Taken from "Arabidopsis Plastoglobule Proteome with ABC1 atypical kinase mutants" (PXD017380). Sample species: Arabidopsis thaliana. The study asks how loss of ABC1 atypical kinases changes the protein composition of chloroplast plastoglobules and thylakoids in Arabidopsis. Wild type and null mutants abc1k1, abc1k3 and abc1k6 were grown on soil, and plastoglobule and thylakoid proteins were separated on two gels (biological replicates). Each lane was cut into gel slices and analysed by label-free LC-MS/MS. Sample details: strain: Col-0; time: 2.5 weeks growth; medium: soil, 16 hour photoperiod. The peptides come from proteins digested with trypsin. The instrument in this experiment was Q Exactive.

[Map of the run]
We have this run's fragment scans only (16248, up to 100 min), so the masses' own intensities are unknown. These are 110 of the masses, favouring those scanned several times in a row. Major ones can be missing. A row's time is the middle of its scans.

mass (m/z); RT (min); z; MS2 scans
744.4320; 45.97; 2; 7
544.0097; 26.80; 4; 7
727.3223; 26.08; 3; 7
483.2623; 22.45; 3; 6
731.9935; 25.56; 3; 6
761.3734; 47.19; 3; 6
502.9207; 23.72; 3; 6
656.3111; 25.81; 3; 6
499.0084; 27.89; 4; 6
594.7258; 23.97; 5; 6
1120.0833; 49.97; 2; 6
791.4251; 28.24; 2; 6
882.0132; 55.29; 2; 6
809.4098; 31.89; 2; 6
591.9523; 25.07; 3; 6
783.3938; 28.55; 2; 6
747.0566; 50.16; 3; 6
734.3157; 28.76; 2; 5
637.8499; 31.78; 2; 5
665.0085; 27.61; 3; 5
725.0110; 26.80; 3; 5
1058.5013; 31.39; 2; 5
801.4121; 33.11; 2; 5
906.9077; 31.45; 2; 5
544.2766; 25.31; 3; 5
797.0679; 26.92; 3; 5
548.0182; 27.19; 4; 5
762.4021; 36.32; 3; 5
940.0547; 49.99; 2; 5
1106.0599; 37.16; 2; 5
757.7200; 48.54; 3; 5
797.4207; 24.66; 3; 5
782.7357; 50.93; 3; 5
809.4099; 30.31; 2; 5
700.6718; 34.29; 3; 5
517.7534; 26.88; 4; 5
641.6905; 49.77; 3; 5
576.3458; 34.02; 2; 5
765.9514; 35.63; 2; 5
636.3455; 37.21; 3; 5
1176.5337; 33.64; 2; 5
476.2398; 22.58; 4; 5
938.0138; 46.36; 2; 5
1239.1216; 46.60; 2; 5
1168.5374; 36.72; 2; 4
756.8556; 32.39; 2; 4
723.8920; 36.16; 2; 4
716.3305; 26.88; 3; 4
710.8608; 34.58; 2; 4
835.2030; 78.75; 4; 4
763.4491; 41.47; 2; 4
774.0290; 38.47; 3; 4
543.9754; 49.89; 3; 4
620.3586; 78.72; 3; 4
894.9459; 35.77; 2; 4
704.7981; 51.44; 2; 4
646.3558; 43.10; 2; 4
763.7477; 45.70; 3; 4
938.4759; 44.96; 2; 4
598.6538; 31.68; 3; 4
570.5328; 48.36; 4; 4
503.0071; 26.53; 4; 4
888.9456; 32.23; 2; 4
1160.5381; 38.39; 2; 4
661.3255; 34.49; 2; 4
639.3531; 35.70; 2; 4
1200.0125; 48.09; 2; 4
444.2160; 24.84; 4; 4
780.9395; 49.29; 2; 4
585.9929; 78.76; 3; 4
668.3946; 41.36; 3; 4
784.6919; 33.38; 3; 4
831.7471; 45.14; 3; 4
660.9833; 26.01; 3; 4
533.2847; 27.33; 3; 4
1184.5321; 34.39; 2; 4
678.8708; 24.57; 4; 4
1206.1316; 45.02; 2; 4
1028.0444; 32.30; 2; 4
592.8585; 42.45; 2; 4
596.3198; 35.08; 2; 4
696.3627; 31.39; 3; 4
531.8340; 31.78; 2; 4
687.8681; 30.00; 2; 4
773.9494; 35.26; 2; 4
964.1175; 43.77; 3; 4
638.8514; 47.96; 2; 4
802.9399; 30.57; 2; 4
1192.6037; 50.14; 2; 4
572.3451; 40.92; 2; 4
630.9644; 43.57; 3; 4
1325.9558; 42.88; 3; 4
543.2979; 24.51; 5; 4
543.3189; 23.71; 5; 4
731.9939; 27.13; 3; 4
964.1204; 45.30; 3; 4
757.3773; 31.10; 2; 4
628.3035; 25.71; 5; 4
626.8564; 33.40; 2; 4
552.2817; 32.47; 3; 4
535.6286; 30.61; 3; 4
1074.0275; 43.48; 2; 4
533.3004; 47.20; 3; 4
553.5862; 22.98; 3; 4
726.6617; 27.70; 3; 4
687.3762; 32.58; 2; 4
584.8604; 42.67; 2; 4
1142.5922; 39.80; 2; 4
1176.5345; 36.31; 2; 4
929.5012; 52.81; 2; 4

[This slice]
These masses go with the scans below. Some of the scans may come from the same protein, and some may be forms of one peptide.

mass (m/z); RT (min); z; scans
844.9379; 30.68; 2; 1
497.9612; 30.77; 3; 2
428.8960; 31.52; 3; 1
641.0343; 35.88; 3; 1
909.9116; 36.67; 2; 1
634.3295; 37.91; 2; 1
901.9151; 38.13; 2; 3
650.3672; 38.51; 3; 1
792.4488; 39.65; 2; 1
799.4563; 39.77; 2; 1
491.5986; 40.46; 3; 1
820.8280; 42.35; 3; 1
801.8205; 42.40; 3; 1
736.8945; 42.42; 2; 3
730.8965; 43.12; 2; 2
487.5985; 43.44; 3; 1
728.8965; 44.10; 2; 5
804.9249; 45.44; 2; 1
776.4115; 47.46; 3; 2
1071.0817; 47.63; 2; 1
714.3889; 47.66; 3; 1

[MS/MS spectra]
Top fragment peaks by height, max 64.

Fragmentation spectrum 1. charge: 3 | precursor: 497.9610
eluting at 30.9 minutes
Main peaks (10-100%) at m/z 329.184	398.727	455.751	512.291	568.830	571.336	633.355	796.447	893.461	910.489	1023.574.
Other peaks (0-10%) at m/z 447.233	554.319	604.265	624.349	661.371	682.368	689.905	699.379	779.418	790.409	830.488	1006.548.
Call: LIEILNPQNKPGR (0.99)
Fragment annotation:
796.447: y7
398.727: y7 2+
910.489: y8
633.355: y11 2+
1023.574: y9
455.751: y8 2+
512.291: y9 2+
568.830: y10 2+
571.336: y5
893.461: y8-NH3
624.349: y11-H2O 2+
779.418: y7-NH3
447.233: y8-NH3 2+
1006.548: y9-NH3
682.368: y6-NH3

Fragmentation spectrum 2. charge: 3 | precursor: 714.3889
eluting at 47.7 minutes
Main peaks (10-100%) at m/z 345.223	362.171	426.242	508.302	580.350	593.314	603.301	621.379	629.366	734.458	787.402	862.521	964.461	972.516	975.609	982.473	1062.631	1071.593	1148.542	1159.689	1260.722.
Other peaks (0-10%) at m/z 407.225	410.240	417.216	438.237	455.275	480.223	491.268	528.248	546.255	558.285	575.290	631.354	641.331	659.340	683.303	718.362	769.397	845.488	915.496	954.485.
Call: LGTYWPYTPSIQLLYGLR (0.99)
Fragment annotation:
1159.689: y10
862.521: y7
734.458: y6
621.379: y5
1062.631: y9
1260.722: y11
345.223: y3
975.609: y8
362.171: int. PYT
982.473: b8
580.350: y10 2+
964.461: b8-H2O
1148.542: b10-H2O
603.301: b5-H2O
845.488: y7-NH3
417.216: b4-H2O
718.362: b6
659.340: int. PYTPSI
491.268: y4-NH3
Likely interfering peptide: LGANVGSAQGPTGLGK (2+), giving y7 629.366, y10 915.496, y11 972.516, y12 1071.593

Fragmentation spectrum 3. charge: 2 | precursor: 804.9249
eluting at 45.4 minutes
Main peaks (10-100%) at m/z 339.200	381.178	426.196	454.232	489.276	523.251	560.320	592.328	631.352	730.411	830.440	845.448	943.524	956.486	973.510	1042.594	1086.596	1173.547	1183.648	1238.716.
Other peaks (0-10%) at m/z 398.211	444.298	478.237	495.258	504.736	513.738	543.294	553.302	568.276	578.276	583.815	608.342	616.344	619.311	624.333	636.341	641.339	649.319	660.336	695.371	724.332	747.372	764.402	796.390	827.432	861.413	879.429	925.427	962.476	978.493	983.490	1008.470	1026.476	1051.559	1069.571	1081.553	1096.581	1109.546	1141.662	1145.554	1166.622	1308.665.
Call: [-17.0265]-QSLNPLQDVAANISR (0.99)
Fragment annotation:
1183.648: y11
973.510: y9
845.448: y8
631.352: y6
592.328: y11 2+
426.196: b4
730.411: y7
1086.596: y10
560.320: y5
523.251: b5
956.486: y9-NH3
454.232: int. PLQD
489.276: y4
583.815: y11-NH3 2+
636.341: b6
1166.622: y11-NH3
619.311: b6-NH3
608.342: a6
879.429: b8
861.413: b8-H2O
553.302: int. PLQDV
495.258: a5
827.432: y8-H2O
764.402: b7
1069.571: y10-NH3
747.372: b7-NH3
543.294: y5-NH3
978.493: b9
Likely interfering peptide: RM[+15.9949]PTFFETFPVVLVDGDGIVR (3+), giving y4 444.298, y6 616.344, b5 649.319, b6 796.390, y8 830.440, b7 925.427, y9 943.524, b8 1026.476, y10 1042.594, y11 1141.662, b9 1173.547, y12 1238.716

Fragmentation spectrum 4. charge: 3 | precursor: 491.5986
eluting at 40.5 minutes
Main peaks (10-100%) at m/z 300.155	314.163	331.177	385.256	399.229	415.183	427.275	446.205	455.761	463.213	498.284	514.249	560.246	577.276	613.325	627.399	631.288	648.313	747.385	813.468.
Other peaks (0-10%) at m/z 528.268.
Call: VVDLADIVANNW[+15.9949]K (0.40) / none of these (0.60)
Fragment annotation:
648.313: y5
331.177: y2-H2O
747.385: y6
613.325: b6
415.183: int. DLAD
577.276: y4
399.229: int. VDLA
300.155: int. DLA
631.288: y5-NH3
560.246: y4-NH3
446.205: y3-NH3

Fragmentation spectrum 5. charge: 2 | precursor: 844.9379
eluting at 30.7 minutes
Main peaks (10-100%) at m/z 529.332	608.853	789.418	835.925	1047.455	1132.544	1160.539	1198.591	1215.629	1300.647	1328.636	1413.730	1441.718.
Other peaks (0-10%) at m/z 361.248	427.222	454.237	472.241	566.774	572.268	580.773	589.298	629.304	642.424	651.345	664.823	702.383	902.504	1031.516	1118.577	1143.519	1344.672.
Call: NNEDYRSPAIPALTK (0.90)
Fragment annotation:
1160.539: b10
1132.544: a10
1441.718: b13
529.332: y5
1328.636: b12
835.925: precursor-H2O 2+
1413.730: a13
1047.455: b9
608.853: y11 2+
1143.519: b10-NH3
629.304: b11 2+
361.248: y3
572.268: b10-NH3 2+
664.823: b12 2+
580.773: b10 2+
642.424: y6
Likely interfering peptide: IGATEPSELSIQENAK (2+), giving b5 472.241, y5 589.298, y6 702.383, y7 789.418, y8 902.504, y10 1118.577, y11 1215.629, y12 1344.672

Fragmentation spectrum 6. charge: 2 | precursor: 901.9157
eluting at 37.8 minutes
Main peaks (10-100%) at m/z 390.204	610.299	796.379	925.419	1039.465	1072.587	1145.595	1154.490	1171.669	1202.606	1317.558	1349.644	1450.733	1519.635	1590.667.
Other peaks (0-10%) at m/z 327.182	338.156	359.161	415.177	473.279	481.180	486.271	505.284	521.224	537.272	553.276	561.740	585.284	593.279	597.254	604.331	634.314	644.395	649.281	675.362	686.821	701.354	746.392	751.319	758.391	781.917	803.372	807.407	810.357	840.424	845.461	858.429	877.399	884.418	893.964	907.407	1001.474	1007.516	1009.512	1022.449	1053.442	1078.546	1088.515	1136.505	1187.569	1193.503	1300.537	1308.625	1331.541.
Call: VIAW[+15.9949]YDNEWGYSQR (0.90)
Fragment annotation:
1317.558: y10
1590.667: y12
1154.490: y9
1039.465: y8
1519.635: y11
796.379: y6
610.299: y5
925.419: y7
751.319: y11-H2O 2+
1300.537: y10-NH3
553.276: y4
486.271: b4
907.407: y7-H2O

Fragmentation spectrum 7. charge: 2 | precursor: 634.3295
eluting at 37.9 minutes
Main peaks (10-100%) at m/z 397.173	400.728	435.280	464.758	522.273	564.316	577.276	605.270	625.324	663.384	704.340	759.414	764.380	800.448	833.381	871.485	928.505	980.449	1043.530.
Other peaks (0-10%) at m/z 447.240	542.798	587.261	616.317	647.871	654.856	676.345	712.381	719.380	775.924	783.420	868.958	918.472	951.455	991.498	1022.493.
Call: [-17.0265]-QLDGAHVEFLR (0.99)
Fragment annotation:
663.384: y5
800.448: y6
564.316: y4
400.728: y6 2+
605.270: b6
464.758: y8 2+
625.324: precursor-H2O 2+
435.280: y3
577.276: a6
833.381: b8
397.173: b4
980.449: b9
522.273: y9 2+
704.340: b7
871.485: y7
928.505: y8
1043.530: y9
676.345: a7
783.420: y6-NH3
587.261: b6-H2O

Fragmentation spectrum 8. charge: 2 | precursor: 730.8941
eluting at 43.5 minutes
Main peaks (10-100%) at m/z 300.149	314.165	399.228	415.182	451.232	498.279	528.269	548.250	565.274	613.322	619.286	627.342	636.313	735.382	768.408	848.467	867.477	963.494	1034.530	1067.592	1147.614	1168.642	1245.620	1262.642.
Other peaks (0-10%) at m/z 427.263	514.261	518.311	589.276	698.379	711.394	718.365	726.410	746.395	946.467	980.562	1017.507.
Call: VVDLADIVANNW[+3.9949]K (0.85) / none of these (0.15)
Fragment annotation:
1262.642: y11
1034.530: y9
963.494: y8
735.382: y6
636.313: y5
848.467: y7
1147.614: y10
565.274: y4
399.228: int. VDLA
415.182: int. DLAD
451.232: y3
1245.620: y11-NH3
613.322: b6
619.286: y5-NH3
548.250: y4-NH3
1017.507: y9-NH3
946.467: y8-NH3
726.410: b7

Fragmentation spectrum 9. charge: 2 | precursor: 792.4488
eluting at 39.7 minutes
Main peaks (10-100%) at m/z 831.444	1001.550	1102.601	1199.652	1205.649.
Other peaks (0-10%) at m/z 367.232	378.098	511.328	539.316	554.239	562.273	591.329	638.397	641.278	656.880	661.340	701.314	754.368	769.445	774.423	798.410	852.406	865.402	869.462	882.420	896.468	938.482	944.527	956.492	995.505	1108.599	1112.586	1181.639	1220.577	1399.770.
Call: ALSLPTGLGIVC[+57.0215]ASPK (0.99)
Fragment annotation:
1199.652: y12
831.444: y8
1001.550: y10
1102.601: y11
1181.639: y12-H2O
661.340: y6
1399.770: y14
562.273: y5
944.527: y9
774.423: y7
591.329: y12-H2O 2+
Likely interfering peptide: M[+15.9949]DDPLIQLSEDYK (2+), giving b3 378.098, y5 641.278, y6 754.368, y7 882.420, y8 995.505, y9 1108.599, y10 1205.649

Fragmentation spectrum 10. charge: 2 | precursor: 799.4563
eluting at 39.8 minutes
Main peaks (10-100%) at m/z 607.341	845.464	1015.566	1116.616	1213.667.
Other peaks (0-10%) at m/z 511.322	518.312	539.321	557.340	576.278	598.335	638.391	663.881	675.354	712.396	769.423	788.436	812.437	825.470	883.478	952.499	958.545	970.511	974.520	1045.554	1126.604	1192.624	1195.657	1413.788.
Against scan 9, this peptide measures about 14.02 Da heavier. Shifted by that mass: scan 9's y5 to 576.278, y6 to 675.354, y7 to 788.436, y8 to 845.464, y9 to 958.545.
Call: ALSLPTGLGIVC[+71.0371]ASPK (0.70) / none of these (0.30)
Fragment annotation:
1213.667: y12
845.464: y8
607.341: y12 2+
1015.566: y10
1116.616: y11
576.278: y5
1195.657: y12-H2O
675.354: y6
1413.788: y14
958.545: y9
539.321: int. PTGLGI
788.436: y7
598.335: y12-H2O 2+
663.881: y13 2+

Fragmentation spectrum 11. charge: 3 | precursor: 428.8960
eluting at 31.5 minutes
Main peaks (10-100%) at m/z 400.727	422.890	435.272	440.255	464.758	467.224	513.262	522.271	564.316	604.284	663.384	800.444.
Compared with scan 7, this peptide measures about 17.02 Da heavier. The peaks in common include that scan's y3, y4, y5, y6, y6 2+, y8 2+ and y9 2+.
Call: QLDGAHVEFLR (0.99)
Fragment annotation:
663.384: y5
564.316: y4
400.727: y6 2+
522.271: y9 2+
422.890: precursor-H2O 3+
464.758: y8 2+
467.224: b5-H2O
435.272: y3
800.444: y6
513.262: y9-H2O 2+
604.284: b6-H2O

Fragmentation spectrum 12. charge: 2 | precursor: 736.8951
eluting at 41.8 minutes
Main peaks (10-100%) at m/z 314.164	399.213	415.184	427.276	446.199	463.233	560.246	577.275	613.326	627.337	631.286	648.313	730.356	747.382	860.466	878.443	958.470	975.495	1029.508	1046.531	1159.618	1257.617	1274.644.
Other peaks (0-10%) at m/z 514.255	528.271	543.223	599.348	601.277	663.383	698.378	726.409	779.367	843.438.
Against scan 8, the neutral mass is about 12.00 Da heavier. Shared peaks include that scan's b6 and b7. Shifted by that mass: scan 8's y3 to 463.233, y4 to 577.275, y5 to 648.313, y6 to 747.382, y7 to 860.466.
Call: VVDLADIVANNW[+15.9949]K (0.75) / none of these (0.25)
Fragment annotation:
1274.644: y11
1046.531: y9
975.495: y8
747.382: y6
648.313: y5
860.466: y7
577.275: y4
1159.618: y10
463.233: y3
415.184: int. DLAD
613.326: b6
560.246: y4-NH3
631.286: y5-NH3
1257.617: y11-NH3
730.356: y6-NH3
1029.508: y9-NH3
958.470: y8-NH3
726.409: b7
843.438: y7-NH3

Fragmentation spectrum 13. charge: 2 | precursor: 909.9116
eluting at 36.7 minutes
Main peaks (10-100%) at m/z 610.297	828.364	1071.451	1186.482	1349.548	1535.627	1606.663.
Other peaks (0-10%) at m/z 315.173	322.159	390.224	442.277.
Relative to scan 6, this peptide measures about 15.99 Da heavier. The peaks in common include scan 6's y5. Moved by the same mass: scan 6's y11 to 1535.627, y12 to 1606.663.
Call: VIAWYDNEW[+31.9898]GYSQR (0.90)
Fragment annotation:
1349.548: y10
1606.663: y12
1186.482: y9
1535.627: y11
610.297: y5
1071.451: y8
828.364: y6

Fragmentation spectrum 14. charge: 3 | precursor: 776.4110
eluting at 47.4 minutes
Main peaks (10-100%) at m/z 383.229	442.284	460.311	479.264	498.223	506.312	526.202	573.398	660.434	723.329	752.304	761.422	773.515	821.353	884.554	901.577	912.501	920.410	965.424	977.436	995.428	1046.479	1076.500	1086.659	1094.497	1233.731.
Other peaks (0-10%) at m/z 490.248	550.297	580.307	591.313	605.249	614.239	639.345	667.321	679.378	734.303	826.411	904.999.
Call: SSVDLPESVGVFGQQISLSLLK, carrying an aluminium ion in place of three protons (+23.958 Da) at an undetermined site (0.40) / none of these (0.60)
Fragment annotation:
660.434: y6
773.515: y7
1094.497: b11
995.428: b10
901.577: y8
1086.659: y10
1076.500: b11-H2O
460.311: y4
920.410: b9-H2O
1233.731: y11
526.202: b5
884.554: y8-NH3
506.312: y9-H2O 2+
752.304: b7
442.284: y8-H2O 2+
573.398: y5
734.303: b7-H2O
605.249: b6-H2O

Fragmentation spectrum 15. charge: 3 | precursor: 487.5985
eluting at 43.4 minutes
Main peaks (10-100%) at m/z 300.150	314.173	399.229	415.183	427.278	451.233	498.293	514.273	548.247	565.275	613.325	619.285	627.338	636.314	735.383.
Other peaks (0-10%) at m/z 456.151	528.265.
Same neutral mass as scan 8, in a different charge state and at about the same time. Shared peaks include scan 8's b6, y3, y4, y5 and y6.
Call: VVDLADIVANNW[+3.9949]K (0.85) / none of these (0.15)
Fragment annotation:
636.314: y5
735.383: y6
613.325: b6
314.173: b3
565.275: y4
415.183: int. DLAD
399.229: int. VDLA
451.233: y3
498.293: b5
619.285: y5-NH3
548.247: y4-NH3

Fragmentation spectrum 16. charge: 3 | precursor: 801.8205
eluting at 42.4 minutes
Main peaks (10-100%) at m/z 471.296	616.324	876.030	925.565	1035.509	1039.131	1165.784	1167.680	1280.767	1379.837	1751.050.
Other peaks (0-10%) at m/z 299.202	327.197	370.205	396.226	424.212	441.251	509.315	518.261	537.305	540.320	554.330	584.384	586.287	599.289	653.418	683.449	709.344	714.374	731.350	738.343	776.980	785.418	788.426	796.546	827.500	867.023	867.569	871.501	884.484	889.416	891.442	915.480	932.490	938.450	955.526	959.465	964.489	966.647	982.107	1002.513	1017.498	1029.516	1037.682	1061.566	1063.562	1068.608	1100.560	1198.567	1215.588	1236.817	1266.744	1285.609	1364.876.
Call: AAALNIVPTSTGAAKAVALVLPNLK (0.99)
Fragment annotation:
876.030: y18 2+
925.565: y19 2+
1751.050: y18
471.296: y4
1039.131: y21 2+
1165.784: y11
1037.682: y10
867.569: y8
584.384: y5
982.107: y20 2+
1364.876: y14
1236.817: y12
554.330: b6
441.251: b5
827.500: y17 2+
966.647: y9
537.305: b6-NH3
327.197: b4
683.449: y6
776.980: y16 2+
796.546: y7
867.023: y18-H2O 2+

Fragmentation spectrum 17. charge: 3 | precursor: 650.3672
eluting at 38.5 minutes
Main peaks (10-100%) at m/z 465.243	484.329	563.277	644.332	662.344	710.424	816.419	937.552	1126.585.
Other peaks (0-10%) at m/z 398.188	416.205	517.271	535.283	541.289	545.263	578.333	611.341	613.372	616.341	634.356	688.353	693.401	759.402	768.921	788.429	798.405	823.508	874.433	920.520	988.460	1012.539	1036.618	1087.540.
Call: [+27.9949]-HHLFVPGPVNIPEPVIR (0.85) / none of these (0.15)
Fragment annotation:
710.424: y6
662.344: b5
816.419: b7
937.552: y8
484.329: y4
644.332: b5-H2O
563.277: b4
1126.585: b10
545.263: b4-H2O
578.333: int. PGPVNI
823.508: y7
798.405: b7-H2O
416.205: b3
759.402: b6
1036.618: y9
613.372: y5
1012.539: b9
920.520: y8-NH3
611.341: b11-H2O 2+
693.401: y6-NH3
535.283: a4
788.429: a7

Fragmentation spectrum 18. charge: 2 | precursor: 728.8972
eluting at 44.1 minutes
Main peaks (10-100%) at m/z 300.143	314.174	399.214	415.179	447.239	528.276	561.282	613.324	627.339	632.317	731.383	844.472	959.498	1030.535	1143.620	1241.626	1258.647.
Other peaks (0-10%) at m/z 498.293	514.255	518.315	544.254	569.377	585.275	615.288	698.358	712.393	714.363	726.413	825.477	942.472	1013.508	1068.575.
Relative to scan 8, the neutral mass is about 3.99 Da lighter. The peaks in common include scan 8's b6 and b7. Shifted by that mass: that scan's y3 to 447.239, y4 to 561.282, y5 to 632.317, y6 to 731.383, y7 to 844.472.
Call: VVDLADIVANNWK (0.99)
Fragment annotation:
1258.647: y11
1030.535: y9
959.498: y8
314.174: b3
731.383: y6
632.317: y5
844.472: y7
1143.620: y10
561.282: y4
447.239: y3
613.324: b6
1241.626: y11-NH3
942.472: y8-NH3
1013.508: y9-NH3
544.254: y4-NH3
615.288: y5-NH3
714.363: y6-NH3
498.293: b5
726.413: b7
825.477: b8

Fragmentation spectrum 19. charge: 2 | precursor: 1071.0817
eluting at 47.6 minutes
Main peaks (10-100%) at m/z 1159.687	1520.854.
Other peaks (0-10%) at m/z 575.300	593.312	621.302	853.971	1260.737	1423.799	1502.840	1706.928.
Call: LGTYWPYTPSIQLLYGLR (0.90)
Fragment annotation:
1520.854: y13
1159.687: y10
1706.928: y14
1260.737: y11
1423.799: y12
1502.840: y13-H2O
593.312: a5
621.302: b5
853.971: y14 2+

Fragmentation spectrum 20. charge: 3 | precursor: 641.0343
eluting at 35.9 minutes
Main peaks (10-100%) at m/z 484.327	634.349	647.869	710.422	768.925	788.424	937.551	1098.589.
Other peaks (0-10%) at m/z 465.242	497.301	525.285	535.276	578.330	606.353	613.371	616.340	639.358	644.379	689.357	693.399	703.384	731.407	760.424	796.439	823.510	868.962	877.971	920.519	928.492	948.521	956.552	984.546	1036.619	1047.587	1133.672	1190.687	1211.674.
Relative to scan 17, this peptide measures about 28.00 Da lighter. Shared peaks include scan 17's y4, y5, y6, y7, y8 and y9. Moved by the same mass: scan 17's b4 to 535.276, b5 to 634.349, b6 to 731.407, b7 to 788.424, b9 to 984.546.
Call: HHLFVPGPVNIPEPVIR (0.99)
Fragment annotation:
710.422: y6
634.349: b5
788.424: b7
937.551: y8
484.327: y4
1098.589: b10
823.510: y7
535.276: b4
606.353: a5
578.330: int. PGPVNI
984.546: b9
1036.619: y9
920.519: y8-NH3
613.371: y5
1190.687: y11
693.399: y6-NH3
1211.674: b11
644.379: y12 2+
616.340: b5-H2O
1133.672: y10
760.424: a7
956.552: a9
731.407: b6

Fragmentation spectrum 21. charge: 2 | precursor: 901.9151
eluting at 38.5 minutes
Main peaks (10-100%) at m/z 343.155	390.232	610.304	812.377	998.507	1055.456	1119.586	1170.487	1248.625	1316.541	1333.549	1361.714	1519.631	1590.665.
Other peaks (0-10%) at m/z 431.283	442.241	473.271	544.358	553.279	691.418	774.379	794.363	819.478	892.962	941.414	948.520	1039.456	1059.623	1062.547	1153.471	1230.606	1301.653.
Same precursor as scan 6. A modification may sit on another residue here, which would move the fragments between the two sites. Shared peaks include scan 6's y4, y5, y11 and y12.
Call: VIAWYDNEW[+15.9949]GYSQR (0.90)
Fragment annotation:
1333.549: y10
1590.665: y12
1170.487: y9
1519.631: y11
1055.456: y8
812.377: y6
610.304: y5
1316.541: y10-NH3
1153.471: y9-NH3
794.363: y6-H2O
941.414: y7
553.279: y4

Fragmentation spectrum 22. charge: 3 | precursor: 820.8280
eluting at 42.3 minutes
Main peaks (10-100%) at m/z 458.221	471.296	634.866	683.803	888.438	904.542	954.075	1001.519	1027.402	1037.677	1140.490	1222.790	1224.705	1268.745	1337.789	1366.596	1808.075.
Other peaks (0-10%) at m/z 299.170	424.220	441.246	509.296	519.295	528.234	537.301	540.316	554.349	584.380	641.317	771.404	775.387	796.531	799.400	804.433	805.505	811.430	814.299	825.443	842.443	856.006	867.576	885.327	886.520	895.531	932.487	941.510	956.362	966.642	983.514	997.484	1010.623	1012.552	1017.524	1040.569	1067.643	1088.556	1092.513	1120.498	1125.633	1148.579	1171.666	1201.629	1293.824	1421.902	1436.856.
Compared with scan 16, this peptide measures about 57.02 Da heavier. The peaks in common include that scan's b5, y4, y5, y7, y8, y9 and y10. Moved by the same mass, divided by the ion's charge: that scan's y11 to 1222.790, y12 to 1293.824, y14 to 1421.902, y16 2+ to 805.505, y17 2+ to 856.006.
Call: AAALNIVPTSTGAAK[+57.0215]AVALVLPNLK (0.90)
Fragment annotation:
904.542: y18 2+
954.075: y19 2+
1808.075: y18
471.296: y4
1037.677: y10
1222.790: y11
424.220: b5-NH3
584.380: y5
1421.902: y14
867.576: y8
441.246: b5
1293.824: y12
966.642: y9
537.301: b6-NH3
895.531: y18-H2O 2+
856.006: y17 2+
1067.643: y21 2+
805.505: y16 2+
796.531: y7
1010.623: y20 2+

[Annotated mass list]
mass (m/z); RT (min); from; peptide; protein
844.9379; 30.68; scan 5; NNEDYRSPAIPALTK; AGT1
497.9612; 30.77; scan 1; LIEILNPQNKPGR; DHS2
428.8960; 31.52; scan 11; QLDGAHVEFLR; DHS2 (or a close relative)
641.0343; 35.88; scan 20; HHLFVPGPVNIPEPVIR; AGT1
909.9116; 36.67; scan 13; VIAWYDNEW[+31.9898]GYSQR; GAPA1 (or a close relative)
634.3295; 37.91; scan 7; [-17.0265]-QLDGAHVEFLR; DHS2 (or a close relative)
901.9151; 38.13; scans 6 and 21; VIAW[+15.9949]YDNEWGYSQR; GAPA1 (or a close relative)
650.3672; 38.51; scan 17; [+27.9949]-HHLFVPGPVNIPEPVIR; AGT1
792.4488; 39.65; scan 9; ALSLPTGLGIVC[+57.0215]ASPK; AGT1
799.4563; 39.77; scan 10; ALSLPTGLGIVC[+71.0371]ASPK (uncertain); AGT1, if the peptide is right
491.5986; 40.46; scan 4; VVDLADIVANNW[+15.9949]K (only a guess); GAPA1 (or a close relative), if the peptide is right
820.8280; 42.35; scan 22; AAALNIVPTSTGAAK[+57.0215]AVALVLPNLK; GAPA1 (or a close relative)
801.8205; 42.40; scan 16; AAALNIVPTSTGAAKAVALVLPNLK; GAPA1 (or a close relative)
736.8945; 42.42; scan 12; VVDLADIVANNW[+15.9949]K (uncertain); GAPA1 (or a close relative), if the peptide is right
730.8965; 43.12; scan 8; VVDLADIVANNW[+3.9949]K; GAPA1 (or a close relative)
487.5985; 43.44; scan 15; VVDLADIVANNW[+3.9949]K; GAPA1 (or a close relative)
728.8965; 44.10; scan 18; VVDLADIVANNWK; GAPA1 (or a close relative)
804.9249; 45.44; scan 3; [-17.0265]-QSLNPLQDVAANISR; PAP3
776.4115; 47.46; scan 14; SSVDLPESVGVFGQQISLSLLK plus an aluminium ion in place of three protons (+23.958 Da), site not determined (only a guess); PAP3, if the peptide is right
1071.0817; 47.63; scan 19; LGTYWPYTPSIQLLYGLR; AGT1
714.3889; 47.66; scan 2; LGTYWPYTPSIQLLYGLR; AGT1

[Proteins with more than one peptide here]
- Scans 1, 7 and 11: 2 peptides of Phospho-2-dehydro-3-deoxyheptonate aldolase 2, chloroplastic (DHS2, Q00218). These scans cover residues 318-328 and 350-362 of its 507 residues. 1 of the peptides could also come from a close relative.
- Scans 2, 5, 9, 17, 19 and 20: 4 peptides of Serine--glyoxylate aminotransferase (AGT1, Q56YA5). These scans cover residues 10-26, 31-45, 202-217 and 243-260 of its 401 residues. Scan 10 may belong here too.
- Scans 6, 8, 13, 15, 16, 18, 21 and 22: 3 peptides of Glyceraldehyde-3-phosphate dehydrogenase GAPA1, chloroplastic (GAPA1, P25856). These scans cover residues 261-285 and 370-396 of its 396 residues. Each could also come from a close relative. Scans 4 and 12 may belong here too.